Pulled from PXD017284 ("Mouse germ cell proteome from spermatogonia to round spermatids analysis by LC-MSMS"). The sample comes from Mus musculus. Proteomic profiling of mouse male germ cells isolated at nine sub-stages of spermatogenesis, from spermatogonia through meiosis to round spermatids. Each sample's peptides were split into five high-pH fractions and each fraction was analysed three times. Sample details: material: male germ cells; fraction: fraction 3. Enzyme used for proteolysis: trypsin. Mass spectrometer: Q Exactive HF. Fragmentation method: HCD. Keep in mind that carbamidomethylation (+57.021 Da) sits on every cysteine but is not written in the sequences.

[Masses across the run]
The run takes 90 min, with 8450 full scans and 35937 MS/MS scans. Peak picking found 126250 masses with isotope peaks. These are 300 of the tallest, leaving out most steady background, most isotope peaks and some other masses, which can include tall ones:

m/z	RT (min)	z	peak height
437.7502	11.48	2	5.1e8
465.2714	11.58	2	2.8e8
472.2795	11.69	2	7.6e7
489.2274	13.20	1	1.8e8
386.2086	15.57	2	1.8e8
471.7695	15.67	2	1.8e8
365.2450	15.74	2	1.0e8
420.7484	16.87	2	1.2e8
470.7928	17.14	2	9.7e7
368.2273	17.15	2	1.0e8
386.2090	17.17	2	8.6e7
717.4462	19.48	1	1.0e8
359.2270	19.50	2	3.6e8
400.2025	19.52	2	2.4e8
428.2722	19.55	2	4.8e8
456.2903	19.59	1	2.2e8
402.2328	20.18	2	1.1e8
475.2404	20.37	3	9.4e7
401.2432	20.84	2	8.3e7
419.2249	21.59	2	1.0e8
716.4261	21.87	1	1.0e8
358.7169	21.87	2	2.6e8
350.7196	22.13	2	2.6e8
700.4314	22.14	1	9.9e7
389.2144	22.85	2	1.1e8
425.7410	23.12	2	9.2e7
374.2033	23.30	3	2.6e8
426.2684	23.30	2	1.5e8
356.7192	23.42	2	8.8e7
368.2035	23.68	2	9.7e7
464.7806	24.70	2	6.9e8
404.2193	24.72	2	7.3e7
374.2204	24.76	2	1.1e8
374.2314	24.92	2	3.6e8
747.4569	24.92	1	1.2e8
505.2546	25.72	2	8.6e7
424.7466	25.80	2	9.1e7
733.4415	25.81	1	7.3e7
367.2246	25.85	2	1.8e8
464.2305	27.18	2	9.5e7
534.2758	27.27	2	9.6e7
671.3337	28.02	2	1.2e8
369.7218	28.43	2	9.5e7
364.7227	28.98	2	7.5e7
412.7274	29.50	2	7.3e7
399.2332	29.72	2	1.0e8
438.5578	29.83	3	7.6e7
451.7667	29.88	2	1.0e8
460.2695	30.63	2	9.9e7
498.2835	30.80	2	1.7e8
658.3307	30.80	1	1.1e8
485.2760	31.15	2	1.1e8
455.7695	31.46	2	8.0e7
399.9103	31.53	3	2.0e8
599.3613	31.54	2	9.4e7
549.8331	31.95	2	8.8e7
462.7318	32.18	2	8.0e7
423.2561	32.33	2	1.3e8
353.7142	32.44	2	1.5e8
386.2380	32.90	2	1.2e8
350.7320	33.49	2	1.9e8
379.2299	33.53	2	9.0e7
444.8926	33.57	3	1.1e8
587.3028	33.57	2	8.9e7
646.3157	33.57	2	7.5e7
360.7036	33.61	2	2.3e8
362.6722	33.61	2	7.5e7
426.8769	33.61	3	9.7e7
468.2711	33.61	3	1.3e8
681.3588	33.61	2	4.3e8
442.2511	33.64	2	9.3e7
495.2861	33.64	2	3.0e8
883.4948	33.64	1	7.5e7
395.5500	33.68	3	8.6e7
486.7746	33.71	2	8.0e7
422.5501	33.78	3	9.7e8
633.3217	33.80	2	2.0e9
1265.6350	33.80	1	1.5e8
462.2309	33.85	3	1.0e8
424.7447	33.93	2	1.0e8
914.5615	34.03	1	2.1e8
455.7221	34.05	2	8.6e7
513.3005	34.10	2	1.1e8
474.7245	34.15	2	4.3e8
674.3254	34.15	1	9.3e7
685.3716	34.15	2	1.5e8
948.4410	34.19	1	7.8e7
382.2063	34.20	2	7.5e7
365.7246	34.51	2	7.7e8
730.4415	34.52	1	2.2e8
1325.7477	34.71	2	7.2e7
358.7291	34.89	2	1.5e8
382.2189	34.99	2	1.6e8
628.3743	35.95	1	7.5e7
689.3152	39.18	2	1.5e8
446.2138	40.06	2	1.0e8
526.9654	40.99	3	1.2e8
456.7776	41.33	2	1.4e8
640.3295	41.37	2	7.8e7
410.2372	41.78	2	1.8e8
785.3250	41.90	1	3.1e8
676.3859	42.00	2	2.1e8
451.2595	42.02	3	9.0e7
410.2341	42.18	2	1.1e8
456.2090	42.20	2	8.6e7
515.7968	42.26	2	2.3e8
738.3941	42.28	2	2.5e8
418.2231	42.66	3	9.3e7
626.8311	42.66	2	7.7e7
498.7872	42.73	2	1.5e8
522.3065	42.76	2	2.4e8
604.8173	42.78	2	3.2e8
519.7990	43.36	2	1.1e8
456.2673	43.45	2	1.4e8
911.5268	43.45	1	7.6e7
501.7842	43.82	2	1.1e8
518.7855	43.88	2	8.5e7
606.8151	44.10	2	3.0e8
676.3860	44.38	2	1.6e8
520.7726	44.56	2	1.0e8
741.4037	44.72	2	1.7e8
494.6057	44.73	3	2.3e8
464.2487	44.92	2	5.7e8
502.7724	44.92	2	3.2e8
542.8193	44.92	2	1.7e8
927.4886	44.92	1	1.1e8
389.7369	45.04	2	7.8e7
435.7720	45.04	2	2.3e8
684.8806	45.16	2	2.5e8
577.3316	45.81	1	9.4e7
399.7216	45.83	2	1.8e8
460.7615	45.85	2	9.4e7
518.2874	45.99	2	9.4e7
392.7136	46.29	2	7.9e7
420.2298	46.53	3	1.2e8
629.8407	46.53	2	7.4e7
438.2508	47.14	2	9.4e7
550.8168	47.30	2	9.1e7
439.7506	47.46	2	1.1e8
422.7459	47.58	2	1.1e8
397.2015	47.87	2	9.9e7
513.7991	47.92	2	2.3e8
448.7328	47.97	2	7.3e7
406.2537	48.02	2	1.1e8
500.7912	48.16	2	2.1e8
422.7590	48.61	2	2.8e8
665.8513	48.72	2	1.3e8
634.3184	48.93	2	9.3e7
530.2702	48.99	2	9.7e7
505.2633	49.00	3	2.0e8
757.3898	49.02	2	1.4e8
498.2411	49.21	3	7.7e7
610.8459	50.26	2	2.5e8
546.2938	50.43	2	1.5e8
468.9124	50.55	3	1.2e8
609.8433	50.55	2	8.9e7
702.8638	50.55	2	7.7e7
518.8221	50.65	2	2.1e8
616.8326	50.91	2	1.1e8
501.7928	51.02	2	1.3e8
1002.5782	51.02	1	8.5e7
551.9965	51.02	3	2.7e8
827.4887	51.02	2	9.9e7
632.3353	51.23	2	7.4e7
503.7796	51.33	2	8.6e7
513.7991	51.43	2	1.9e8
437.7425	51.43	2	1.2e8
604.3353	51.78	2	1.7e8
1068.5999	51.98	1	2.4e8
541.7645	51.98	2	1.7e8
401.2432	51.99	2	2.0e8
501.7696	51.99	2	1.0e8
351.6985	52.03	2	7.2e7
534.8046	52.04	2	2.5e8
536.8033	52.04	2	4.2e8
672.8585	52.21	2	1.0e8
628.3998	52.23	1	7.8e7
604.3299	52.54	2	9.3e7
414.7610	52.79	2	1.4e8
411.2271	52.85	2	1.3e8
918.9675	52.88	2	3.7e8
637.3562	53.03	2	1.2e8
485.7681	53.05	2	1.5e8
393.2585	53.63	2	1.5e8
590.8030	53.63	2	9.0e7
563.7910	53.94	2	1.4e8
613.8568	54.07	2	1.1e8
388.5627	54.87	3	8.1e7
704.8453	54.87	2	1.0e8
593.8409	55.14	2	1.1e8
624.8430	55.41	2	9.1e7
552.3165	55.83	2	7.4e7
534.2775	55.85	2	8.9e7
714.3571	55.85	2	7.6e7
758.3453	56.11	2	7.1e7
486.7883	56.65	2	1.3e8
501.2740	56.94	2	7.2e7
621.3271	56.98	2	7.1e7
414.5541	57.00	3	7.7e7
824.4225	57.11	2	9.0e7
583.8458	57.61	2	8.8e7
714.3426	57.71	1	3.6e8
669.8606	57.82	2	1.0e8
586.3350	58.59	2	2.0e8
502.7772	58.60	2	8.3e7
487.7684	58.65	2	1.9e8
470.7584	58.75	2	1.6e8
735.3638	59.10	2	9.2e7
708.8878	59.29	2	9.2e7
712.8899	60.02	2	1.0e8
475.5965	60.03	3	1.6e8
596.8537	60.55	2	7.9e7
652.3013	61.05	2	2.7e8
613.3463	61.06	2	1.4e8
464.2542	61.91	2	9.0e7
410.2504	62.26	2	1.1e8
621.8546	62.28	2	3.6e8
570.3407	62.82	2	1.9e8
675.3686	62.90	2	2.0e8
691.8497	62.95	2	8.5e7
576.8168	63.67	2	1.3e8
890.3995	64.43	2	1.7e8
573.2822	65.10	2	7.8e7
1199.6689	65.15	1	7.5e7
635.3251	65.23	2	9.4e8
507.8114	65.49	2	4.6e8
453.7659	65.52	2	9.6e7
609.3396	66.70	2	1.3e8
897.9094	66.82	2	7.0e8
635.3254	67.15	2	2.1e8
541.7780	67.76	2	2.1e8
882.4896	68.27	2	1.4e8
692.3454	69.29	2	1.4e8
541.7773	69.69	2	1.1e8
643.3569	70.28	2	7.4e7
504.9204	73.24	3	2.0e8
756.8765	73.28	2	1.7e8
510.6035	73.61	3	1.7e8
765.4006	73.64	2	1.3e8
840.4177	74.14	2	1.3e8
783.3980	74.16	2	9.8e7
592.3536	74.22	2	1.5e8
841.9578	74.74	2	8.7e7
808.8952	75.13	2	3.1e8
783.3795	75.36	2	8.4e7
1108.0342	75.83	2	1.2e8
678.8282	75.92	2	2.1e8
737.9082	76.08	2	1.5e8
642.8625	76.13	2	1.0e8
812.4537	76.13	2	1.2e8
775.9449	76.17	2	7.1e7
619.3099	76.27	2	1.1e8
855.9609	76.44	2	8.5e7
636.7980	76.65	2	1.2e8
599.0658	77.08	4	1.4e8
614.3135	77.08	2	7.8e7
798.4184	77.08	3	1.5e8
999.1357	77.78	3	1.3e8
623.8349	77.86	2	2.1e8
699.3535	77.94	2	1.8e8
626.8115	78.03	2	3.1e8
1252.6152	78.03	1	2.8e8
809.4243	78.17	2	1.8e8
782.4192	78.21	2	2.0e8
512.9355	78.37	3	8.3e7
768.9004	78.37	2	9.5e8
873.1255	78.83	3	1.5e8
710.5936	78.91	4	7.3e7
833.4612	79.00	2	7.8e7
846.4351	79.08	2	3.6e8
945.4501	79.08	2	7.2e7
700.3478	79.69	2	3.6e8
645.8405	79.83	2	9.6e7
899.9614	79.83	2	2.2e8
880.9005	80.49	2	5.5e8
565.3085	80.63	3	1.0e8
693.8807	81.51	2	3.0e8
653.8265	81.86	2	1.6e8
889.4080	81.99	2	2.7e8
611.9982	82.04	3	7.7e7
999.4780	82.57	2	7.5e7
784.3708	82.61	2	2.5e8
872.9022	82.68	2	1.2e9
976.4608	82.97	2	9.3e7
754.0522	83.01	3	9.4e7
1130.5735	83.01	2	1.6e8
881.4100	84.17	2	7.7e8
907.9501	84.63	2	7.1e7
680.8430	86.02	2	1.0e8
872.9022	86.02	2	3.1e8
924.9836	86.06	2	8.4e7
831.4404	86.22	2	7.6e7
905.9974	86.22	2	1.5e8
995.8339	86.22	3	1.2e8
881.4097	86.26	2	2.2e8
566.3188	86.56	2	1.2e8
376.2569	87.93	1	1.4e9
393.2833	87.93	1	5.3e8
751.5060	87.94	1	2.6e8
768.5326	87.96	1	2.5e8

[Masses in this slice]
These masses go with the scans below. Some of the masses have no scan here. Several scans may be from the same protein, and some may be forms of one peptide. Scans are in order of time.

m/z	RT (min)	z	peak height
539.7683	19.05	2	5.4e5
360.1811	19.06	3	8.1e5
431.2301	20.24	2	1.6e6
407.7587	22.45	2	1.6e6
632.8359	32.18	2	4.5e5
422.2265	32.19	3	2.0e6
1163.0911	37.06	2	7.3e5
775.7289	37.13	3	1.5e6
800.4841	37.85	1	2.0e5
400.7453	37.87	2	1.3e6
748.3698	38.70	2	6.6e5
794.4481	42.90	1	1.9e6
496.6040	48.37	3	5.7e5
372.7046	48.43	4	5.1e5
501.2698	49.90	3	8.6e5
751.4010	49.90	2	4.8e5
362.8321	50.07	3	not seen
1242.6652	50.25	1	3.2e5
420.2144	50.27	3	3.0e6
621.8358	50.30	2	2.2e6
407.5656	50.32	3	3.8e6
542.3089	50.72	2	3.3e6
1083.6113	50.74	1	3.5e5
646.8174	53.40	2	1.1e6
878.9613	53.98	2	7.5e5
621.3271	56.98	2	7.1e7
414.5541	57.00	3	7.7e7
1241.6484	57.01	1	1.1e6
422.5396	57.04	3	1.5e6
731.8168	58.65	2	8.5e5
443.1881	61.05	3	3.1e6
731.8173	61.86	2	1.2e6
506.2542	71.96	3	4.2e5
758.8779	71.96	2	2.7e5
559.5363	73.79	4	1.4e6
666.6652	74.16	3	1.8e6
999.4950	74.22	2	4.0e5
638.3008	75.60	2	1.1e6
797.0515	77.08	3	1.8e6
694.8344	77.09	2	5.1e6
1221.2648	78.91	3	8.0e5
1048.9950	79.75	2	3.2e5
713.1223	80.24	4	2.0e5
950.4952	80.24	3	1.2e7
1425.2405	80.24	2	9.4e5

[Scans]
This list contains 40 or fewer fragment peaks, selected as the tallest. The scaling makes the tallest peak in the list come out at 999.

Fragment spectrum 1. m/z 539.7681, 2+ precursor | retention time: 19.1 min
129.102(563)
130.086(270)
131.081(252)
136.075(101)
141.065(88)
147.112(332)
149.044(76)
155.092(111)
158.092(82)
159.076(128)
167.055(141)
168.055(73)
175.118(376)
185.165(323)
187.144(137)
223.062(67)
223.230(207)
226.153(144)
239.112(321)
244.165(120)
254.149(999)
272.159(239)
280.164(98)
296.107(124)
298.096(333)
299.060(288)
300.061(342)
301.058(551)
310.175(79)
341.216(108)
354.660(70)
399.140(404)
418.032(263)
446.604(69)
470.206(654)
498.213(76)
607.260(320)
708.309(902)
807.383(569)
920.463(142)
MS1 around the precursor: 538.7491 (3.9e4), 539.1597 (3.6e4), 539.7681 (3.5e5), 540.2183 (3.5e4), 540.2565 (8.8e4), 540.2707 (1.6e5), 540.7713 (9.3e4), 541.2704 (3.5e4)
Peak annotations: 254.149 is b3-18 | 708.309 is y5 | 470.206 is y3 | 807.383 is y6 | 129.102 is y1-18 | 399.140 is internal-THC | 298.096 is internal-HC | 147.112 is y1 | 239.112 is internal-TH | 607.260 is y4 | 130.086 is y1-17 | 131.081 is a2 | 272.159 is b3 | 920.463 is y7 | 159.076 is b2 | 244.165 is a3 | 136.075 is imm. Y | 141.065 is b2-18 | 310.175 is y2 | 498.213 is internal-VTHC | 354.660 is y5^2+
Hits:
- GTLVTHCYK | 0.99
Protein: HEAT repeat-containing protein 1 (Heatr1, G3X9B1)

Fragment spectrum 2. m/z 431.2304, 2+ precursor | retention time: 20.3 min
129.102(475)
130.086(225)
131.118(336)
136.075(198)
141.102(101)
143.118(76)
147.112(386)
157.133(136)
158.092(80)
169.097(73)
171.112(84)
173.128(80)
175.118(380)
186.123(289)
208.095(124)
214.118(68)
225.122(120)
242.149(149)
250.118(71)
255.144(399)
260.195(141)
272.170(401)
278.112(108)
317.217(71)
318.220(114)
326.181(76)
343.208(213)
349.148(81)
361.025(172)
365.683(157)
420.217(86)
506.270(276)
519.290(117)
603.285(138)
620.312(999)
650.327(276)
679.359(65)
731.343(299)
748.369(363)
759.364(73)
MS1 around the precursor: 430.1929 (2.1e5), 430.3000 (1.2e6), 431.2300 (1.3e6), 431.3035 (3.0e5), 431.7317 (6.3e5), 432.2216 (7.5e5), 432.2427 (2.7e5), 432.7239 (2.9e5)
Peak annotations: 620.312 is y5 | 272.170 is y2 | 255.144 is y2-17 | 175.118 is y1 | 748.369 is y6 | 731.343 is y6-17 | 506.270 is y4 | 343.208 is y3 | 136.075 is imm. Y | 242.149 is b2 | 603.285 is y5-17 | 225.122 is b2-17 | 278.112 is internal-NY | 141.102 is internal-AP-28 | 349.148 is internal-NYA | 158.092 is y1-17 | 326.181 is y3-17 | 169.097 is internal-AP | 250.118 is internal-NY-28
Hits:
- IQNYAPR | 0.99
Protein: Histone-lysine N-methyltransferase 2C (Kmt2c, Q8BRH4)

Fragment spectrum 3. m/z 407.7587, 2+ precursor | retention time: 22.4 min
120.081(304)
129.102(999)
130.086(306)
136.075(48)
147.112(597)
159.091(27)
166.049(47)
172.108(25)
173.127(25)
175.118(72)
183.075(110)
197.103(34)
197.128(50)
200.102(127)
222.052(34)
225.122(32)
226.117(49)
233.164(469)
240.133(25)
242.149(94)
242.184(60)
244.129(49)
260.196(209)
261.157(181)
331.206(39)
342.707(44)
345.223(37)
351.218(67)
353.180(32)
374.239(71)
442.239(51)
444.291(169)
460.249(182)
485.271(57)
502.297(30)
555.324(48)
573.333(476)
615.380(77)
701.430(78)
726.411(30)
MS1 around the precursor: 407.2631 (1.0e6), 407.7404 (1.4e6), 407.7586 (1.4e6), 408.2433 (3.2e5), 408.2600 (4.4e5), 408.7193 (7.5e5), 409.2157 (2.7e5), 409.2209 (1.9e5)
Peak annotations: 129.102 is y1-18 | 147.112 is y1 | 130.086 is y1-17 | 260.196 is y2 | 615.380 is y5 | 442.239 is b4 | 555.324 is b5
Hits:
- KAQNLLK | 0.80
- something else | 0.20
Protein: Exocyst complex component 7 (Exoc7, O35250), if the peptide is right
Probably mixed in: LKEVGRI (2+), giving 242.184 is b2 | 345.223 is y3 | 444.291 is y4 | 573.333 is y5 | 701.430 is y6

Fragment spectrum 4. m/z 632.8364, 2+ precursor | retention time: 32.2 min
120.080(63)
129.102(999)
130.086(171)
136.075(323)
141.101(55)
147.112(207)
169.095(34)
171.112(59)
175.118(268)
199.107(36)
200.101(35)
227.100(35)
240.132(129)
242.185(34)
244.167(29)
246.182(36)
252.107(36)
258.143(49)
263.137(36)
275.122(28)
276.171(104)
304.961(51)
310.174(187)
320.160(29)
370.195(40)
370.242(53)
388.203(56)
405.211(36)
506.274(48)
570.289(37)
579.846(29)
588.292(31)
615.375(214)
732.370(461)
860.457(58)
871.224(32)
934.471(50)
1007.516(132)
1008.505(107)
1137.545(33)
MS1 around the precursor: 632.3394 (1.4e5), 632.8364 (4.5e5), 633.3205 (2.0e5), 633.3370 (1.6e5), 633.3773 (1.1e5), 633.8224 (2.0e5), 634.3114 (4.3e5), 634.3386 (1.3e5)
Peak annotations: 732.370 is y6 | 175.118 is y1 | 1007.516 is y8 | 240.132 is b2-18 | 120.080 is imm. F | 860.457 is y7 | 258.143 is b2 | 506.274 is y4 | 405.211 is b3
Hits:
- KEFKPEISMR | 0.99
Protein: Protein diaphanous homolog 3 (Diaph3, Q9Z207)

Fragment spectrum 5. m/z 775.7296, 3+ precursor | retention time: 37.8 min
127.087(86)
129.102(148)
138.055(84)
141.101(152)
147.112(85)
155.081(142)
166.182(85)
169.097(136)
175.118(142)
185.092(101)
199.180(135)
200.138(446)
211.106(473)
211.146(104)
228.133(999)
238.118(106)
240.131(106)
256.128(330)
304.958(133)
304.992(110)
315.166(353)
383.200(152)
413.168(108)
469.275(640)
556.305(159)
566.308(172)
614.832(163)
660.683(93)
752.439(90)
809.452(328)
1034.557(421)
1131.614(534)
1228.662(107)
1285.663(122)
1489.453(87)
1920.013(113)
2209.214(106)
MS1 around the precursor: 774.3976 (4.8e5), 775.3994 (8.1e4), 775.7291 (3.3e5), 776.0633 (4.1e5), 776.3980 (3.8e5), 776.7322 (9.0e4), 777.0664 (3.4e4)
Peak annotations: 228.133 is b2 | 469.275 is y5 | 1131.614 is y12 | 211.106 is b2-17 | 200.138 is a2 | 1034.557 is y11 | 315.166 is b3 | 256.128 is internal-SPA | 809.452 is y9 | 566.308 is y12^2+ | 614.832 is y13^2+ | 556.305 is y6 | 141.101 is internal-PA-28 | 129.102 is y1-18 | 155.081 is internal-GP | 169.097 is internal-PA | 1228.662 is y13 | 238.118 is internal-SPA-18 | 240.131 is internal-APA | 185.092 is internal-SP | 127.087 is internal-GP-28 | 147.112 is y1
Hits:
- NLSPAPASSSQGPPPQGPVSPGPAK | 0.90
Protein: Endoplasmic reticulum junction formation protein lunapark (Lnpk, Q7TQ95)

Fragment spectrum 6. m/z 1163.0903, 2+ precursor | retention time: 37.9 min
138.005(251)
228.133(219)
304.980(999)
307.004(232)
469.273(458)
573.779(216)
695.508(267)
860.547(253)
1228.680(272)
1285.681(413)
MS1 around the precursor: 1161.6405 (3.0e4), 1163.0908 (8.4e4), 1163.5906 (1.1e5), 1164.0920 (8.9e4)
Same neutral mass as scan 5, at another charge and at about the same time. The peaks in common include scan 5's b2, y5 and y13.
Peak annotations: 469.273 is y5 | 1285.681 is y14 | 1228.680 is y13 | 228.133 is b2
Hits:
- NLSPAPASSSQGPPPQGPVSPGPAK | 0.60
- something else | 0.40
Protein: Endoplasmic reticulum junction formation protein lunapark (Lnpk, Q7TQ95), if the peptide is right

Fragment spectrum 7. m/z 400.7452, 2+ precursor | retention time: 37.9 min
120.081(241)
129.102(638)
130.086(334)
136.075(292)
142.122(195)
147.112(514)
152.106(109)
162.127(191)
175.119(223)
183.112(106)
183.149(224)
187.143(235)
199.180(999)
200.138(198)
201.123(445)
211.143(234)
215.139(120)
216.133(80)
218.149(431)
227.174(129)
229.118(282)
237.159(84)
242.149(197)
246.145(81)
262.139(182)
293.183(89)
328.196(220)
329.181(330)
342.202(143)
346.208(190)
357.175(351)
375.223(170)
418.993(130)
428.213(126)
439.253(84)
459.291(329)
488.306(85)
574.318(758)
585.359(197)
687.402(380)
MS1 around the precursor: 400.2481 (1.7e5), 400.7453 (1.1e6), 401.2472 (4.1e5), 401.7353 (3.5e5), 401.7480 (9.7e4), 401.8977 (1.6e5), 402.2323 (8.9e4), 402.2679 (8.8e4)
Peak annotations: 199.180 is a2 | 574.318 is y5 | 129.102 is y1-18 | 147.112 is y1 | 201.123 is y2-17 | 218.149 is y2 | 687.402 is y6 | 357.175 is internal-DLQ | 130.086 is y1-17 | 329.181 is y3-17 | 459.291 is y4 | 229.118 is internal-LD | 328.196 is y3-18 | 200.138 is y2-18 | 242.149 is internal-LQ | 346.208 is y3 | 342.202 is b3 | 227.174 is b2 | 428.213 is internal-DLQA
Hits:
- LLDLQAK | 0.99
Protein: Centromere protein I (Cenpi, Q8K1K4)

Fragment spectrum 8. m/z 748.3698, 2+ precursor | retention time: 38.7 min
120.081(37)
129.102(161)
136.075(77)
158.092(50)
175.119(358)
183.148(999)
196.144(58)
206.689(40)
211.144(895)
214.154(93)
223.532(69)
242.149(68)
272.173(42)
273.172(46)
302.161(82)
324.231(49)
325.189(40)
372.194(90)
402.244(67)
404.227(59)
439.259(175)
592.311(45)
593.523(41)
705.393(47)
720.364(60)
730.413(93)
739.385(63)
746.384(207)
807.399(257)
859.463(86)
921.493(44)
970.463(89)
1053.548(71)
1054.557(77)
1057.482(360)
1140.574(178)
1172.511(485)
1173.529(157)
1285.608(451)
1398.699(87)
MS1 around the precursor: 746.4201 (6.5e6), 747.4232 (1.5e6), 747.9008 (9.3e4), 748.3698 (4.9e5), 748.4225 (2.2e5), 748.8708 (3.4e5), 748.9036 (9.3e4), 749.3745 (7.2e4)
Peak annotations: 183.148 is a2 | 211.144 is b2 | 1172.511 is y11 | 1285.608 is y12 | 1057.482 is y10 | 175.119 is y1 | 807.399 is y8 | 439.259 is b4 | 970.463 is y9 | 1398.699 is y13 | 136.075 is imm. Y | 720.364 is y7 | 404.227 is y4 | 158.092 is y1-17 | 324.231 is b3 | 592.311 is y6
Hits:
- PLIDSYSQTSGTAR | 0.99
Protein: Histone-lysine N-methyltransferase 2C (Kmt2c, Q8BRH4)

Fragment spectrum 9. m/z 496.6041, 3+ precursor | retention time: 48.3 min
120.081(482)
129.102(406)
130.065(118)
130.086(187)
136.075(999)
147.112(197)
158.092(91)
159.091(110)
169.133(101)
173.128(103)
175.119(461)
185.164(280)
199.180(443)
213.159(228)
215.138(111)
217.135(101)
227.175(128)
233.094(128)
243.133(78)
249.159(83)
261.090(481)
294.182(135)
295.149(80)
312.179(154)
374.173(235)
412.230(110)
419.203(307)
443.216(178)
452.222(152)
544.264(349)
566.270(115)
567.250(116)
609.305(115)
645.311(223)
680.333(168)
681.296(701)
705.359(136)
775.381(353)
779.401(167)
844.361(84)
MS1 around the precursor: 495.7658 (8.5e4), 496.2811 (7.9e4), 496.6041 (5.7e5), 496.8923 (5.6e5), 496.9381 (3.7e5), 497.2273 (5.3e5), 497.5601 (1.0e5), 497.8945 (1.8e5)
Peak annotations: 199.180 is a2 | 129.102 is y1-18 | 775.381 is y6 | 147.112 is y1 | 130.086 is y1-17 | 227.175 is b2 | 412.230 is y3
Hits:
- LLMEIIPEHHQK | 0.90
Protein: Exocyst complex component 7 (Exoc7, O35250)

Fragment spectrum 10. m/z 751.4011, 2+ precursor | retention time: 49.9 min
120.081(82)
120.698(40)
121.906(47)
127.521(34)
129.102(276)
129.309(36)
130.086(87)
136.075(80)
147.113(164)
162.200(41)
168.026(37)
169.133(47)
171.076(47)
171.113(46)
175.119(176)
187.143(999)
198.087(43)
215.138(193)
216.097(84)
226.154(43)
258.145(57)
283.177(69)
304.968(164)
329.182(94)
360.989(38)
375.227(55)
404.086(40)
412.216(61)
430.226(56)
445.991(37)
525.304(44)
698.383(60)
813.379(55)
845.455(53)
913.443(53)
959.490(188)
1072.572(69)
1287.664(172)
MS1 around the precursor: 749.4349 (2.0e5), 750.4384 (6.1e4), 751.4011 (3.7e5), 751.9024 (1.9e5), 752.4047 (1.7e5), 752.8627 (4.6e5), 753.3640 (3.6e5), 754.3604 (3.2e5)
Peak annotations: 187.143 is a2 | 129.102 is y1-18 | 215.138 is b2 | 959.490 is y8 | 1287.664 is y11 | 147.113 is y1 | 329.182 is b3 | 130.086 is y1-17 | 216.097 is internal-NT | 120.081 is imm. F | 1072.572 is y9 | 412.216 is b4-18 | 698.383 is y6 | 258.145 is y2-18 | 430.226 is b4 | 375.227 is y3 | 845.455 is y7 | 525.304 is b5-18 | 198.087 is internal-NT-18
Hits:
- TINTINFHSVVEK | 0.99
Protein: Protein TASOR (Tasor, Q69ZR9)

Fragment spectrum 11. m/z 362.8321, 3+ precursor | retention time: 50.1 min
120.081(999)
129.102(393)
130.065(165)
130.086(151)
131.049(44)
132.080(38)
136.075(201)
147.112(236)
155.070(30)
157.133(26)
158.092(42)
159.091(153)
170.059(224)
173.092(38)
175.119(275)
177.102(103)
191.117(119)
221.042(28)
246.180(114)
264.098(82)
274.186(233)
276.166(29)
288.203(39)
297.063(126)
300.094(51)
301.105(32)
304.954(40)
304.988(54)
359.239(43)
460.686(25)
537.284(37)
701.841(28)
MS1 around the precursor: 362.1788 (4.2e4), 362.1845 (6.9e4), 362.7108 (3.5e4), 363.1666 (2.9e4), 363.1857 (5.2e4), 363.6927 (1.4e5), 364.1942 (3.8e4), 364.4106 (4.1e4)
Peak annotations: no ion series assigned
Hits: no peptide assigned

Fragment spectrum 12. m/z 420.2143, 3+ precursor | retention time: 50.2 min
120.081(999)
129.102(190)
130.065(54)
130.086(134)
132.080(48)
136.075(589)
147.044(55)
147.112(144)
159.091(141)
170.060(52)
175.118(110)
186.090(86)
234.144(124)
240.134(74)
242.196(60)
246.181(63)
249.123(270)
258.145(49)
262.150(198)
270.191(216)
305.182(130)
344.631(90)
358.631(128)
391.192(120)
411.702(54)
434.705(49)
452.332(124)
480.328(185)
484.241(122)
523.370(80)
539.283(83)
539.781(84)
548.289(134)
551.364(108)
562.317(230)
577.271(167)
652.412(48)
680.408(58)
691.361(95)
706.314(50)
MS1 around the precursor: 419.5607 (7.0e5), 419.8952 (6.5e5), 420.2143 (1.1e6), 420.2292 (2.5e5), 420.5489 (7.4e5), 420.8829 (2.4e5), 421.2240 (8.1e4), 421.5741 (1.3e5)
Peak annotations: 136.075 is imm. Y | 129.102 is y1-18 | 147.112 is y1 | 548.289 is y10^2+ | 130.086 is y1-17 | 539.781 is y10-17^2+ | 539.283 is y10-18^2+ | 246.181 is y2
Hits:
- YGQISEVVVVK with a calcium ion in place of two protons (+37.947 Da) (unlocalised) | 0.40
- something else | 0.60
Protein: Cold-inducible RNA-binding protein (Cirbp, P60824), if the peptide is right

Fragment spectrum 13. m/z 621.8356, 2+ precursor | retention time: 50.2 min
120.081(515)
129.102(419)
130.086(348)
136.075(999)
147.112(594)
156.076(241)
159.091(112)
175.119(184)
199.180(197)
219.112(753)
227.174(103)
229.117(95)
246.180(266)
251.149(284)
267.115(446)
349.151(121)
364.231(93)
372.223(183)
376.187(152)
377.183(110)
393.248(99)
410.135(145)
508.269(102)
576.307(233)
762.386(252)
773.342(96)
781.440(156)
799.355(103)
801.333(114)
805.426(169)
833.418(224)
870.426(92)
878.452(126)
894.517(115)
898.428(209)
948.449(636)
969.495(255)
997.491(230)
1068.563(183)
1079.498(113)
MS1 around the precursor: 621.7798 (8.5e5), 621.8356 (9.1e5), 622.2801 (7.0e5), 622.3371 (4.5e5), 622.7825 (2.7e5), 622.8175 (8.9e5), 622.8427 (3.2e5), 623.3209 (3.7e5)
Peak annotations: 136.075 is imm. Y | 147.112 is y1 | 129.102 is y1-18 | 130.086 is y1-17 | 246.180 is y2 | 969.495 is a9 | 997.491 is b9 | 898.428 is b8 | 781.440 is y7 | 349.151 is b3 | 894.517 is y8 | 799.355 is b7 | 870.426 is a8
Hits:
- YGQISEVVVVK plus a sodium ion in place of a proton (+21.982 Da), site not determined | 0.90
Protein: Cold-inducible RNA-binding protein (Cirbp, P60824)

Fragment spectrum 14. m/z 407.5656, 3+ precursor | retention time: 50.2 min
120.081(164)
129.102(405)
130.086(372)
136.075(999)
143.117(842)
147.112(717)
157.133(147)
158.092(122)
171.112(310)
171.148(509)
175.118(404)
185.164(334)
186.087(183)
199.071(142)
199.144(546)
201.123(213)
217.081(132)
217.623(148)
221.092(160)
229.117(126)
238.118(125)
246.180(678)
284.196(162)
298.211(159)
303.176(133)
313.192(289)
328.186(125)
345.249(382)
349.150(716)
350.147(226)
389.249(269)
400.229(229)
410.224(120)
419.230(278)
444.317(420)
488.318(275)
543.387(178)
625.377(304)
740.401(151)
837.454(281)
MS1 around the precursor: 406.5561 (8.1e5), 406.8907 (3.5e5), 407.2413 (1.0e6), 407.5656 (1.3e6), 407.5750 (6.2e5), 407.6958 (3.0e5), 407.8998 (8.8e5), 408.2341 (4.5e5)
Against scan 13, the neutral mass is about 21.98 Da lighter. Shared peaks include scan 13's b3, y1 and y2.
Peak annotations: 136.075 is imm. Y | 147.112 is y1 | 349.150 is b3 | 246.180 is y2 | 444.317 is y4 | 129.102 is y1-18 | 345.249 is y3 | 130.086 is y1-17 | 543.387 is y5 | 221.092 is b2 | 298.211 is internal-VVV | 328.186 is internal-EVV
Hits:
- YGQISEVVVVK | 0.99
Protein: Cold-inducible RNA-binding protein (Cirbp, P60824)
Probably mixed in: GLLVPDHVITR (3+), giving 171.112 is b2 | 175.118 is y1 | 284.196 is b3 | 389.249 is y3 | 488.318 is y4 | 625.377 is y5 | 740.401 is y6 | 837.454 is y7

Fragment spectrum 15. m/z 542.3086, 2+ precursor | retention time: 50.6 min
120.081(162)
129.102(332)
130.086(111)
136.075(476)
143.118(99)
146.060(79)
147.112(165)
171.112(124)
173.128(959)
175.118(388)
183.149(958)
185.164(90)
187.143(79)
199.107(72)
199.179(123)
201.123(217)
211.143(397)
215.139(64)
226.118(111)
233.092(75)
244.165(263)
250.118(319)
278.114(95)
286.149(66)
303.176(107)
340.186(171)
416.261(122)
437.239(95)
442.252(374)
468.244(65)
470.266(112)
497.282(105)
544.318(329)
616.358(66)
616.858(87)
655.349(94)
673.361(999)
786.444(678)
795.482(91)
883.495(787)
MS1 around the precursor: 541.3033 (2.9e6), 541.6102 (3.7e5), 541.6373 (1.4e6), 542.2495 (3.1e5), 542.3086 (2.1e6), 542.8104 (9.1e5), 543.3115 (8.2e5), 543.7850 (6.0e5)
Peak annotations: 673.361 is y5 | 173.128 is a2 | 183.149 is internal-LP-28 | 883.495 is y7 | 786.444 is y6 | 211.143 is internal-LP | 175.118 is y1 | 442.252 is y7^2+ | 544.318 is y4 | 201.123 is b2 | 340.186 is internal-PLE | 416.261 is y3 | 303.176 is y2 | 655.349 is y5-18 | 286.149 is y2-17 | 468.244 is internal-PLEQ
Hits:
- SLPLEQLQR | 0.99
Protein: Centromere protein I (Cenpi, Q8K1K4)

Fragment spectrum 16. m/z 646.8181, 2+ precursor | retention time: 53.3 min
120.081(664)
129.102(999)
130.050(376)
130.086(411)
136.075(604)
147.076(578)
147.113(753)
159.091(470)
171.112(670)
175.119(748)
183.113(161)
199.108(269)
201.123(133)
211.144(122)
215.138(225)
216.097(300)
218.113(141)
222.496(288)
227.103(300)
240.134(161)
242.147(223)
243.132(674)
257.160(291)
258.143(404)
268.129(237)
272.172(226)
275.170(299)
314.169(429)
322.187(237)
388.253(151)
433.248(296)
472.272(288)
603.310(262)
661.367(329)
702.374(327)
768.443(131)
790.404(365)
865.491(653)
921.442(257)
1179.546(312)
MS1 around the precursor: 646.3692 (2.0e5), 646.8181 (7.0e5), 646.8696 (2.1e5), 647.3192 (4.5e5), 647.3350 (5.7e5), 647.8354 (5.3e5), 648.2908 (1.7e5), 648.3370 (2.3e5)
Peak annotations: 129.102 is y1-18 | 147.113 is y1 | 171.112 is b2 | 130.086 is y1-17 | 258.143 is b3 | 790.404 is y6 | 661.367 is y5 | 1179.546 is y10 | 275.170 is y2 | 257.160 is y2-18 | 921.442 is y7 | 240.134 is b3-18 | 388.253 is y3
Hits:
- IGSNMECLLQK | 0.99
Protein: Protein TASOR (Tasor, Q69ZR9)

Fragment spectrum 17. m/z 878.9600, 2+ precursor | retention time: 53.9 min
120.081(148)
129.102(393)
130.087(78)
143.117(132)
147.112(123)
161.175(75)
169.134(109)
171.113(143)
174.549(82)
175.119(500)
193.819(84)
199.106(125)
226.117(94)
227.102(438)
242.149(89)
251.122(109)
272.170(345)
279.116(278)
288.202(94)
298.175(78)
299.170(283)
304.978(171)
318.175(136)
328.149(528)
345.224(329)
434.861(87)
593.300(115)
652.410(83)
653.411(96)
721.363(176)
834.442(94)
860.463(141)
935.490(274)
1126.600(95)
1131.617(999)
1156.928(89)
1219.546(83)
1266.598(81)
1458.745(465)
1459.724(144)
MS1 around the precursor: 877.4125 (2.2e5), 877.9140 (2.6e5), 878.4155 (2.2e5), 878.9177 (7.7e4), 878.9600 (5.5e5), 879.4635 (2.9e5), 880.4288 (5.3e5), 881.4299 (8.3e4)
Peak annotations: 1131.617 is y10 | 328.149 is internal-PET | 1458.745 is y13 | 129.102 is y1-18 | 299.170 is b3 | 935.490 is y8 | 721.363 is y6 | 120.081 is imm. F | 171.113 is b2 | 318.175 is y3 | 143.117 is a2 | 147.112 is y1 | 593.300 is y5 | 834.442 is y7 | 130.087 is y1-17 | 298.175 is internal-TPV
Hits:
- VAQPETPVTLQFQGNK | 0.99
Protein: E1A-binding protein p400 (Ep400, Q8CHI8)

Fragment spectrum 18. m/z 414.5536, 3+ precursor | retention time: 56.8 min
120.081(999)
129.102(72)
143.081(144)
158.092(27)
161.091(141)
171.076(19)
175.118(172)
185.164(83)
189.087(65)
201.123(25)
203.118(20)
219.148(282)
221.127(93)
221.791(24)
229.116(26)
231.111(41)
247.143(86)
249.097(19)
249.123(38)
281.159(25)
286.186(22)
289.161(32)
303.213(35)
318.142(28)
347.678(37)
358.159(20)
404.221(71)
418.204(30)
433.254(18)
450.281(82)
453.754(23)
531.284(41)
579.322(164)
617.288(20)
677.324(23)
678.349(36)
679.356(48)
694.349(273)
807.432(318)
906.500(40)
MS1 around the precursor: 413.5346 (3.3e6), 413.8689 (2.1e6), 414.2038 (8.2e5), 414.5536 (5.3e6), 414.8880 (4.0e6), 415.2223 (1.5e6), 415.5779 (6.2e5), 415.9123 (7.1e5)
Peak annotations: 120.081 is imm. F | 807.432 is y6 | 219.148 is internal-FV-28 | 694.349 is y5 | 175.118 is y1 | 579.322 is y4 | 161.091 is a2 | 221.127 is internal-TF-28 | 247.143 is internal-FV | 450.281 is y3 | 404.221 is y6^2+ | 189.087 is b2 | 231.111 is internal-TF-18 | 906.500 is y7 | 249.123 is internal-TF | 347.678 is y5^2+ | 303.213 is y2 | 318.142 is b3-18 | 158.092 is y1-17 | 229.116 is internal-LD | 201.123 is internal-LD-28 | 281.159 is y4-18^2+ | 453.754 is y7^2+ | 677.324 is y5-17 | 286.186 is y2-17 | 358.159 is internal-LDE | 171.076 is b2-18 | 433.254 is y3-17
Hits:
- STFVLDEFKR | 0.99
Protein: Elongation factor 1-gamma (Eef1g, Q9D8N0)

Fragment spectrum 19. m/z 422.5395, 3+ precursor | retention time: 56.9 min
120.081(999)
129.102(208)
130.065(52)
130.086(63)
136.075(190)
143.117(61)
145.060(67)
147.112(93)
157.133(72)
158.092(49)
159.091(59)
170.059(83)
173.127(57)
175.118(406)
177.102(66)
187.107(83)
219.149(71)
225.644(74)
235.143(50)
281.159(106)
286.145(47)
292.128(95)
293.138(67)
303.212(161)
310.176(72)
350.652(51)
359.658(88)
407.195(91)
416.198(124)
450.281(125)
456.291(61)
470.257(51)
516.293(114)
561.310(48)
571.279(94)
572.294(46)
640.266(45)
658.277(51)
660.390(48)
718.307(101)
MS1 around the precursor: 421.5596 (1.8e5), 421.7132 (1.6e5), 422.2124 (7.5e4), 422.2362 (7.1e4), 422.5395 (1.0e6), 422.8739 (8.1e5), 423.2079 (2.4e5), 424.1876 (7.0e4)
Against scan 18, this peptide measures about 23.96 Da heavier. Recurring here: that scan's y1, y2 and y3. Shifted by that mass, divided by the ion's charge: scan 18's y5 to 718.307, y5^2+ to 359.658, y6^2+ to 416.198.
Peak annotations: 120.081 is imm. F | 175.118 is y1 | 303.212 is y2 | 450.281 is y3 | 416.198 is y6^2+ | 718.307 is y5 | 407.195 is y6-18^2+ | 359.658 is y5^2+ | 225.644 is y3^2+ | 293.138 is y4-18^2+ | 350.652 is y5-18^2+ | 158.092 is y1-17
Hits:
- STFVLDEFKR + an aluminium ion in place of three protons (+23.958 Da) (site open) | 0.90
Protein: Elongation factor 1-gamma (Eef1g, Q9D8N0)

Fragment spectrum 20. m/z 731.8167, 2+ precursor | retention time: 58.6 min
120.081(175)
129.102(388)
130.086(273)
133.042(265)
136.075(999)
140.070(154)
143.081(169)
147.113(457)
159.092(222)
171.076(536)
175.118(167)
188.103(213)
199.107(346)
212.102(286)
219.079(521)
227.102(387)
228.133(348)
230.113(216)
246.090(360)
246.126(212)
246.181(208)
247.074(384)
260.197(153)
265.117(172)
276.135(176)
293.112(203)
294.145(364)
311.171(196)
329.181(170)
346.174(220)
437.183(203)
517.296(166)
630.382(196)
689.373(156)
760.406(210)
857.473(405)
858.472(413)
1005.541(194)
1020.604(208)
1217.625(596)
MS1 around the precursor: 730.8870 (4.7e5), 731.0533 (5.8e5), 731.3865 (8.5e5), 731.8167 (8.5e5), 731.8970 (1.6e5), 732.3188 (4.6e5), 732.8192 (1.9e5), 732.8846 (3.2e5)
Peak annotations: 136.075 is imm. Y | 219.079 is a2 | 147.113 is y1 | 129.102 is y1-18 | 247.074 is b2 | 294.145 is y2 | 130.086 is y1-17 | 120.081 is imm. F
Hits:
- DMYEQFQNIM[+15.9949]K | 0.90
Protein: Signal recognition particle subunit SRP54 (Srp54, P14576)

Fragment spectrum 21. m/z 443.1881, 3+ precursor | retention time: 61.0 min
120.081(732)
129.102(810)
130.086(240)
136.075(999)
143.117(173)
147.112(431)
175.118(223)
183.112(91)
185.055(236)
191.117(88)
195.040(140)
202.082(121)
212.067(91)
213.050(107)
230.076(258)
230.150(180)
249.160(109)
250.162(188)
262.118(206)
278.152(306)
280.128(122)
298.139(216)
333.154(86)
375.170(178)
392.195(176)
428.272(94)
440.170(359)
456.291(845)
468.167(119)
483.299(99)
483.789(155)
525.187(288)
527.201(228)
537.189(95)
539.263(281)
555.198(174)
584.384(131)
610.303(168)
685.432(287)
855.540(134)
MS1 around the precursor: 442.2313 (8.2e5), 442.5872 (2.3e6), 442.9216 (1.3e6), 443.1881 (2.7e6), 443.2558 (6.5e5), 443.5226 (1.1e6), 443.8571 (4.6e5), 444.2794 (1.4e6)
Peak annotations: 136.075 is imm. Y | 175.118 is y1
Hits:
- QGLDEM[+15.9949]YNDAR | 0.60
- something else | 0.40
Protein: RUN and FYVE domain-containing protein 2 (Rufy2, Q8R4C2), if the peptide is right

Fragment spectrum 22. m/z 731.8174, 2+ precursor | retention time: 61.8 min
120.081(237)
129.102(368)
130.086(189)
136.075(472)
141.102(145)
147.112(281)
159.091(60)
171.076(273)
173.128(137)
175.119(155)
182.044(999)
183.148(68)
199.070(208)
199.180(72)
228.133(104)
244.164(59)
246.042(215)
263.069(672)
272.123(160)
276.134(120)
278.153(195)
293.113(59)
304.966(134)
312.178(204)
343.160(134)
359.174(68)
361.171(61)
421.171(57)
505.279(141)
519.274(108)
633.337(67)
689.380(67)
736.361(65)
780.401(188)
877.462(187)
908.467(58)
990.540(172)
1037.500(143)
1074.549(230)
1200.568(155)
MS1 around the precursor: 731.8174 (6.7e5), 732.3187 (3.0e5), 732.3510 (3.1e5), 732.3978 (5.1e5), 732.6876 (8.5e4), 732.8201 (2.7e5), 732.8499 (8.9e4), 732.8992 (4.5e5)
Peak annotations: 263.069 is b2 | 136.075 is imm. Y | 129.102 is y1-18 | 147.112 is y1 | 120.081 is imm. F | 199.070 is b2-64 | 278.153 is y2 | 130.086 is y1-17 | 780.401 is y6 | 1200.568 is y9 | 1037.500 is y8 | 505.279 is y4 | 359.174 is internal-NIM | 633.337 is y5 | 908.467 is y7 | 421.171 is internal-YEQ
Hits:
- DM[+15.9949]YEQFQNIMK | 0.99
Protein: Signal recognition particle subunit SRP54 (Srp54, P14576)
Probably mixed in: TSTAILSTGIGSLDK (2+), giving 361.171 is b4 | 519.274 is y5 | 689.380 is y7 | 877.462 is y9 | 990.540 is y10

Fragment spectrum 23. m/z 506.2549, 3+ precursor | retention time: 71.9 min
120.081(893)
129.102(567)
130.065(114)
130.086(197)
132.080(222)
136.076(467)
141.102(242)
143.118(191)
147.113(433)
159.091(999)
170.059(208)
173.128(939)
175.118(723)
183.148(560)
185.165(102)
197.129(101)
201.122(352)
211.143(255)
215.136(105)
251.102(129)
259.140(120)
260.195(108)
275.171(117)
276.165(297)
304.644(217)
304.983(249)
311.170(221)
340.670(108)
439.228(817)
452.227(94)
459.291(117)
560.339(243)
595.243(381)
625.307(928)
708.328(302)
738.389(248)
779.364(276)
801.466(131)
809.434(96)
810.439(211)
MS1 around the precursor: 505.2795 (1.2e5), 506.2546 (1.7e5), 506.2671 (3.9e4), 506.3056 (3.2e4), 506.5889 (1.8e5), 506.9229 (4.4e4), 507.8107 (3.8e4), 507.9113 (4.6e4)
Peak annotations: 159.091 is imm. W | 625.307 is y4 | 439.228 is y3 | 175.118 is y1 | 136.076 is imm. Y | 595.243 is b6 | 201.122 is a2 | 708.328 is b7 | 276.165 is y2 | 779.364 is b8 | 738.389 is y5 | 304.644 is y4-17^2+ | 259.140 is y2-17 | 809.434 is y6
Hits:
- N[+0.9840]LHGDGIALWYTR | 0.95
Protein: Vesicular integral-membrane protein VIP36 (Lman2, Q9DBH5)

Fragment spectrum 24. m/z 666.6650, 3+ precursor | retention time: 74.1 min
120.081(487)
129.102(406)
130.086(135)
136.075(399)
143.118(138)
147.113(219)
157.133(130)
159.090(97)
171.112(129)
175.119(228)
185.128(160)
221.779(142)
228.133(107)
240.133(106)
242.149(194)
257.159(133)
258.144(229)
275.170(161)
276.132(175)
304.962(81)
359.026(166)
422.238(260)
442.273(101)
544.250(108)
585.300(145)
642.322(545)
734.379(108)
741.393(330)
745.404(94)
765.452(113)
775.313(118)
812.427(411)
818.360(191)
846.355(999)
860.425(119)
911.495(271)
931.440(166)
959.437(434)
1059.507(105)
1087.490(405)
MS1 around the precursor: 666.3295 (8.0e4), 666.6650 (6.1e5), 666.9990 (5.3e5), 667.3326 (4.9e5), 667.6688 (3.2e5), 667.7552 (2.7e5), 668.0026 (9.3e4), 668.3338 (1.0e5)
Peak annotations: 846.355 is b8 | 642.322 is y5 | 120.081 is imm. F | 959.437 is b9 | 812.427 is y7 | 129.102 is y1-18 | 1087.490 is b10 | 136.075 is imm. Y | 741.393 is y6 | 911.495 is y8 | 422.238 is y3 | 258.144 is y2-17 | 147.113 is y1 | 242.149 is internal-LQ | 818.360 is a8 | 276.132 is internal-FQ | 931.440 is a9 | 275.170 is y2 | 185.128 is internal-AL | 585.300 is y4 | 143.118 is internal-VA-28 | 130.086 is y1-17 | 257.159 is y2-18 | 157.133 is internal-AL-28 | 171.112 is internal-VA | 775.313 is b7 | 544.250 is b10^2+ | 228.133 is internal-QV | 1059.507 is a10
Hits:
- TDDRTEGALQVAVGYFQK | 0.99
Protein: Centromere protein I (Cenpi, Q8K1K4)

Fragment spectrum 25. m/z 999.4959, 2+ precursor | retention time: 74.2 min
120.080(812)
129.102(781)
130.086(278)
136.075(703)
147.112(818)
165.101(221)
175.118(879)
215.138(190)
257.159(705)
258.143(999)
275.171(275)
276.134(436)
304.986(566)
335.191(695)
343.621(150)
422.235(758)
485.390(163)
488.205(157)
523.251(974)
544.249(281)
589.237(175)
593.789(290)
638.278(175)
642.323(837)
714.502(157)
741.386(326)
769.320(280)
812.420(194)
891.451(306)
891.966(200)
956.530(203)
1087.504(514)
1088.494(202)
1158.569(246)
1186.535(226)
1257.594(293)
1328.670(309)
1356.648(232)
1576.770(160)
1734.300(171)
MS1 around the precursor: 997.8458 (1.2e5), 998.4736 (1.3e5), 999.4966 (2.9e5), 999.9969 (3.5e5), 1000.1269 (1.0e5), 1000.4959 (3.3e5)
Same neutral mass as scan 24, at another charge and at about the same time. The peaks in common include that scan's b10, b10^2+, y1, y2, y3, y5, y6 and y7.
Peak annotations: 258.143 is y2-17 | 642.323 is y5 | 147.112 is y1 | 120.080 is imm. F | 129.102 is y1-18 | 422.235 is y3 | 257.159 is y2-18 | 136.075 is imm. Y | 1087.504 is b10 | 276.134 is internal-FQ | 741.386 is y6 | 1328.670 is a13 | 891.451 is y16^2+ | 1257.594 is b12 | 593.789 is b11^2+ | 544.249 is b10^2+ | 130.086 is y1-17 | 275.171 is y2 | 1158.569 is a11 | 1356.648 is b13 | 1186.535 is b11 | 812.420 is y7 | 1576.770 is b15 | 488.205 is b4
Hits:
- TDDRTEGALQVAVGYFQK | 0.99
Protein: Centromere protein I (Cenpi, Q8K1K4)

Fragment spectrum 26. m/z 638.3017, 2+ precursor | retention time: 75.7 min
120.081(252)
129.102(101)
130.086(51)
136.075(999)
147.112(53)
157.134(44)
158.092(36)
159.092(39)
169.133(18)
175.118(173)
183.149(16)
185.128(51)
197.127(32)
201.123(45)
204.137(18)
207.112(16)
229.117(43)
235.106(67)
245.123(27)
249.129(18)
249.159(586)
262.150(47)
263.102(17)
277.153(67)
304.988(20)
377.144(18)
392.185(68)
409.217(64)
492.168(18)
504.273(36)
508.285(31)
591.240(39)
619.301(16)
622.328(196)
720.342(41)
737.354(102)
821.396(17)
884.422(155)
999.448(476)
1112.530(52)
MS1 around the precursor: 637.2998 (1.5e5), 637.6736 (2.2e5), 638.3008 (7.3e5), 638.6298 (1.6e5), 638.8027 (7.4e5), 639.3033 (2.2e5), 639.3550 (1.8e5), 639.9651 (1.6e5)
Peak annotations: 136.075 is imm. Y | 249.159 is a2 | 999.448 is y8 | 120.081 is imm. F | 622.328 is y5 | 175.118 is y1 | 884.422 is y7 | 737.354 is y6 | 235.106 is internal-FS | 277.153 is b2 | 409.217 is y3 | 1112.530 is y9 | 262.150 is y2 | 201.123 is internal-ID-28 | 229.117 is internal-ID | 158.092 is y1-17 | 508.285 is y4 | 245.123 is y2-17 | 492.168 is internal-DFDN | 377.144 is internal-FDN | 263.102 is internal-DF | 207.112 is internal-FS-28
Hits:
- YIDFDNVFSR | 0.99
Protein: Protein cramped-like (Cramp1, Q6PG95)

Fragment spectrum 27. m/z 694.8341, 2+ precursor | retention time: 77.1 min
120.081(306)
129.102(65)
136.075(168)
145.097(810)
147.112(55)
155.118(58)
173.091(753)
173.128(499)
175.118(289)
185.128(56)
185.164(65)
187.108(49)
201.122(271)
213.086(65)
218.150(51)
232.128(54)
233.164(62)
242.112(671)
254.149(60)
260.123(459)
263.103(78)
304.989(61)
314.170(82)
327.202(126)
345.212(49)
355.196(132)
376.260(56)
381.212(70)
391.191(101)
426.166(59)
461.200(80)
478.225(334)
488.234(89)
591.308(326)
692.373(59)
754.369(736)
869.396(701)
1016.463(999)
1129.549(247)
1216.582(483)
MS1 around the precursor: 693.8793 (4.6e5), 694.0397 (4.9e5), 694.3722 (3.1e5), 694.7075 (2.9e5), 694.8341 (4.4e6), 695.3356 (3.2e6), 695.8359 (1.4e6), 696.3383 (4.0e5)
Peak annotations: 1016.463 is y8 | 145.097 is a2 | 173.091 is b2 | 754.369 is y6 | 869.396 is y7 | 242.112 is b3-18 | 173.128 is internal-SL-28 | 1216.582 is y10 | 260.123 is b3 | 478.225 is y4 | 591.308 is y5 | 120.081 is imm. F | 175.118 is y1 | 201.122 is internal-SL | 1129.549 is y9 | 136.075 is imm. Y | 355.196 is b4-18 | 391.191 is y3 | 461.200 is y4-17 | 263.103 is internal-FD | 426.166 is internal-FDY | 232.128 is a3
Hits:
- TASLFDYLSSER | 0.99
Protein: Centromere protein I (Cenpi, Q8K1K4)

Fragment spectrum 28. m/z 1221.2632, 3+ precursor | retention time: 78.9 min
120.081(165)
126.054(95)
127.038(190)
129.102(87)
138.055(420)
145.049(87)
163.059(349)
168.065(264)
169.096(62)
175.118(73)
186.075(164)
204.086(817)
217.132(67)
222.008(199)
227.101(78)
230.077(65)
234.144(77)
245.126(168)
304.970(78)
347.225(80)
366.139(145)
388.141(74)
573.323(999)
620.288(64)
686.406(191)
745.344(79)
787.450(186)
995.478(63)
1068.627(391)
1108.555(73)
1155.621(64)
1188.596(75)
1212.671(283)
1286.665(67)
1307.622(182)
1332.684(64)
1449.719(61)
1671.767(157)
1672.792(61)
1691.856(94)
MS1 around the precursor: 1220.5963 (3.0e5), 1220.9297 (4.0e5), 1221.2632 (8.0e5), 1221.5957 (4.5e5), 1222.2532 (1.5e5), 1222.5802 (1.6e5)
Peak annotations: 573.323 is y5 | 1068.627 is y10 | 1212.671 is y12 | 686.406 is y6 | 787.450 is y7 | 245.126 is a3 | 120.081 is imm. F | 1671.767 is b15 | 129.102 is y1-18 | 347.225 is y3 | 745.344 is b7 | 227.101 is internal-PE | 234.144 is y2 | 1188.596 is b11 | 388.141 is b4 | 230.077 is internal-ND | 169.096 is internal-PA | 1449.719 is y27-17^2+
Hits:
- GTNDPFISVTRPEQEPMTDGFQGSPALTLPELSK at M+2 | 0.85
- something else | 0.15
Protein: Protein cramped-like (Cramp1, Q6PG95)

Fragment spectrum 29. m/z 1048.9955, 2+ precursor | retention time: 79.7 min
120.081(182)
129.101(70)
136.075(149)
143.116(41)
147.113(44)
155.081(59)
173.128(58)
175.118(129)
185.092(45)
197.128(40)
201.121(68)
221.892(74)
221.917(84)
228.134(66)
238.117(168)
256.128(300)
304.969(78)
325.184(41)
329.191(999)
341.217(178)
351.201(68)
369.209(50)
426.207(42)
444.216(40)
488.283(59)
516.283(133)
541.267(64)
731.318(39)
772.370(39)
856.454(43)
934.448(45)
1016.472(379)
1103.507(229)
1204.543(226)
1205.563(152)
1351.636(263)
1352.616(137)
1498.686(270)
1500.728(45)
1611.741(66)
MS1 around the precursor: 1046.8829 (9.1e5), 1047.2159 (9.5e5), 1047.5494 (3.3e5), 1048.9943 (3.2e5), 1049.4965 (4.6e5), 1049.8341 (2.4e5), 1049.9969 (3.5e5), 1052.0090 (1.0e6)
Peak annotations: 329.191 is y3 | 1016.472 is y10 | 256.128 is internal-PGT | 1498.686 is y14 | 1351.636 is y13 | 1103.507 is y11 | 1204.543 is y12 | 120.081 is imm. F | 238.117 is internal-PGT-18 | 175.118 is y1 | 541.267 is y5 | 155.081 is internal-PG | 369.209 is internal-PGTL | 185.092 is internal-SP | 426.207 is y4-18 | 444.216 is y4
Hits:
- TEPGTLFFTSPFGSSPN[+0.9840]GPR | 0.98
Protein: Histone-lysine N-methyltransferase 2C (Kmt2c, Q8BRH4)

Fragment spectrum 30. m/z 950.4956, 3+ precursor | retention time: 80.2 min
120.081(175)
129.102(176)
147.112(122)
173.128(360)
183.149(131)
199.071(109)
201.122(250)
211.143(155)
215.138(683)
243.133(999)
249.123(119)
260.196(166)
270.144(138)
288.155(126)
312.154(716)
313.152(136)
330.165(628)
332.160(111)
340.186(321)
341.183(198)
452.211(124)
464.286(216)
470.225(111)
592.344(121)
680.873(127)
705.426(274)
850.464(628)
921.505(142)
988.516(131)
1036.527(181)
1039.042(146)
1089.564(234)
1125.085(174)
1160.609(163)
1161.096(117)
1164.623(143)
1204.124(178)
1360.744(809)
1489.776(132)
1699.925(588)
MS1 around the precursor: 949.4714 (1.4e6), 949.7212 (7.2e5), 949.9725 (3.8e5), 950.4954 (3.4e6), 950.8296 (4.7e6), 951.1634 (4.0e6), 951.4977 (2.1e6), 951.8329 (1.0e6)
Peak annotations: 243.133 is b2 | 1360.744 is y12 | 312.154 is b3-18 | 215.138 is a2 | 330.165 is b3 | 850.464 is y15^2+ | 1699.925 is y15 | 173.128 is internal-SL-28 | 340.186 is internal-EPL | 705.426 is y6 | 201.122 is internal-SL | 1089.564 is y19^2+ | 464.286 is y4 | 1036.527 is y9 | 1204.124 is y22^2+ | 129.102 is y1-18 | 120.081 is imm. F | 1125.085 is y20^2+ | 260.196 is y2 | 1160.609 is y21^2+ | 211.143 is internal-PL | 1039.042 is y18^2+ | 1164.623 is y10 | 921.505 is y8 | 270.144 is internal-SLS-18 | 1489.776 is y13 | 183.149 is internal-PL-28 | 988.516 is y17^2+ | 680.873 is y12^2+ | 288.155 is internal-SLS | 147.112 is y1 | 592.344 is y5 | 249.123 is internal-TF
Hits:
- LESLSAATTFEPLEPVKDTDIQGFLK | 0.99
Protein: Nuclear pore complex protein Nup93 (Nup93, Q8BJ71)

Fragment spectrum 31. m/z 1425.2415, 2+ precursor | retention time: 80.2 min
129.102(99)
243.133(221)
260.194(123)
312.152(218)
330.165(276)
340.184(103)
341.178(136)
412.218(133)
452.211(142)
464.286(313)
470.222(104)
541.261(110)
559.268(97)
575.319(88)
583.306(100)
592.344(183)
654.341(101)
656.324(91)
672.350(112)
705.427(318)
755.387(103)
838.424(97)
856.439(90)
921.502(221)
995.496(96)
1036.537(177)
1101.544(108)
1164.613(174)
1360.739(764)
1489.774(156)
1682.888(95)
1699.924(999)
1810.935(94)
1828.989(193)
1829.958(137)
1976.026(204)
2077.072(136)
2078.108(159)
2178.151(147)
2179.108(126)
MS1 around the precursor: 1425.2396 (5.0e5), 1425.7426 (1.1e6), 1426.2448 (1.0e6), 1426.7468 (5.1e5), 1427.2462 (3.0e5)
The same neutral mass as scan 30, in a different charge state and at about the same time. The peaks in common include that scan's y5, y6, y8, y9, y10, y12, y13 and y15.
Peak annotations: 1699.924 is y15 | 1360.739 is y12 | 705.427 is y6 | 464.286 is y4 | 330.165 is b3 | 243.133 is b2 | 921.502 is y8 | 312.152 is b3-18 | 1976.026 is y17 | 1828.989 is y16 | 592.344 is y5 | 1036.537 is y9 | 1164.613 is y10 | 1489.774 is y13 | 2178.151 is y19 | 2077.072 is y18 | 260.194 is y2 | 672.350 is b7 | 340.184 is internal-EPL | 755.387 is b8-18 | 654.341 is b7-18 | 583.306 is b6-18 | 129.102 is y1-18 | 1682.888 is y15-17 | 1810.935 is y16-18 | 656.324 is internal-PVKDTD | 856.439 is b9-18 | 575.319 is y5-17
Hits:
- LESLSAATTFEPLEPVKDTDIQGFLK | 0.99
Protein: Nuclear pore complex protein Nup93 (Nup93, Q8BJ71)

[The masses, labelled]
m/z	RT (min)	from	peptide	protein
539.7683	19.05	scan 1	GTLVTHCYK	Heatr1
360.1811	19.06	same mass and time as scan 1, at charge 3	GTLVTHCYK	Heatr1
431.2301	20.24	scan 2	IQNYAPR	Kmt2c
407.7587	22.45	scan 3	KAQNLLK (uncertain)	Exoc7, if the peptide is right
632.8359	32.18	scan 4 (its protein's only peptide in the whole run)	KEFKPEISMR	Diaph3 (rests on one peptide)
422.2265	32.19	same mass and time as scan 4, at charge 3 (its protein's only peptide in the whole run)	KEFKPEISMR	Diaph3 (rests on one peptide)
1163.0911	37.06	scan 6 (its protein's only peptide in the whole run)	NLSPAPASSSQGPPPQGPVSPGPAK (uncertain)	Lnpk, if the peptide is right (rests on one peptide)
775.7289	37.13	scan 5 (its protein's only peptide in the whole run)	NLSPAPASSSQGPPPQGPVSPGPAK	Lnpk (rests on one peptide)
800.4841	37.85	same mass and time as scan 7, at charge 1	LLDLQAK	Cenpi
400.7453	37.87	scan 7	LLDLQAK	Cenpi
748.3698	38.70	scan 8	PLIDSYSQTSGTAR	Kmt2c
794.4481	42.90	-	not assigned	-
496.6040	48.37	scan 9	LLMEIIPEHHQK	Exoc7
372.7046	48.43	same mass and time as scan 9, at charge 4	LLMEIIPEHHQK	Exoc7
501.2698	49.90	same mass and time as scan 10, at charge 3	TINTINFHSVVEK	Tasor
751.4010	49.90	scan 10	TINTINFHSVVEK	Tasor
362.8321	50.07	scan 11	not assigned	-
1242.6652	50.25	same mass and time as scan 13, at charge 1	YGQISEVVVVK, carrying a sodium ion in place of a proton (+21.982 Da) at an undetermined site	Cirbp
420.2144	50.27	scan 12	YGQISEVVVVK and a calcium ion in place of two protons (+37.947 Da), position not fixed by the fragments (only a guess)	Cirbp, if the peptide is right
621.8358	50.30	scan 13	YGQISEVVVVK, carrying a sodium ion in place of a proton (+21.982 Da) at an undetermined site	Cirbp
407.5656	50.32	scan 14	YGQISEVVVVK	Cirbp
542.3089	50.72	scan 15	SLPLEQLQR	Cenpi
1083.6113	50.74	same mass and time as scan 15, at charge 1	SLPLEQLQR	Cenpi
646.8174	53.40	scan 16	IGSNMECLLQK	Tasor
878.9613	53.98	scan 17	VAQPETPVTLQFQGNK	Ep400
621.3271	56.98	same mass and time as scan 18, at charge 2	STFVLDEFKR	Eef1g
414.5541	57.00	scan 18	STFVLDEFKR	Eef1g
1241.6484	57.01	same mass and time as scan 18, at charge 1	STFVLDEFKR	Eef1g
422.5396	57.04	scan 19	STFVLDEFKR, carrying an aluminium ion in place of three protons (+23.958 Da) at an undetermined site	Eef1g
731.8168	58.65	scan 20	DMYEQFQNIM[+15.9949]K	Srp54
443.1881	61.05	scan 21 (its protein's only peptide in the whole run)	QGLDEM[+15.9949]YNDAR (uncertain)	Rufy2, if the peptide is right (rests on one peptide)
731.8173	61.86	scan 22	DM[+15.9949]YEQFQNIMK	Srp54
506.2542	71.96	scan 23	N[+0.9840]LHGDGIALWYTR	Lman2
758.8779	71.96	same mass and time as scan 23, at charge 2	N[+0.9840]LHGDGIALWYTR	Lman2
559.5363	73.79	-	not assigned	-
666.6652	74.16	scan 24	TDDRTEGALQVAVGYFQK	Cenpi
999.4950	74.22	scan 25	TDDRTEGALQVAVGYFQK	Cenpi
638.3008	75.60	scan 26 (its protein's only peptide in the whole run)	YIDFDNVFSR	Cramp1 (rests on one peptide)
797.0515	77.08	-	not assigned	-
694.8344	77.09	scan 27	TASLFDYLSSER	Cenpi
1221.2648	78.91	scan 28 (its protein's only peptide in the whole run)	GTNDPFISVTRPEQEPMTDGFQGSPALTLPELSK at M+2	Cramp1 (rests on one peptide)
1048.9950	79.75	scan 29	TEPGTLFFTSPFGSSPN[+0.9840]GPR	Kmt2c
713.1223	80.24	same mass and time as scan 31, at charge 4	LESLSAATTFEPLEPVKDTDIQGFLK	Nup93
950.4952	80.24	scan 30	LESLSAATTFEPLEPVKDTDIQGFLK	Nup93
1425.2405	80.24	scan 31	LESLSAATTFEPLEPVKDTDIQGFLK	Nup93

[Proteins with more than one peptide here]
- Scans 2, 8 and 29: 3 peptides of Histone-lysine N-methyltransferase 2C (Kmt2c, Q8BRH4). These scans cover residues 183-189, 2133-2146 and 4050-4069 of its 4903 residues.
- Scans 7, 15, 24, 25 and 27: 4 peptides of Centromere protein I (Cenpi, Q8K1K4). These scans cover residues 55-72, 219-225 and 321-341 of its 746 residues.
- Scans 10 and 16: 2 peptides of Protein TASOR (Tasor, Q69ZR9). These scans cover residues 435-445 and 539-551 of its 1610 residues.
- Scans 26 and 28: 2 peptides of Protein cramped-like (Cramp1, Q6PG95). These scans cover residues 223-232 and 1029-1062 of its 1285 residues.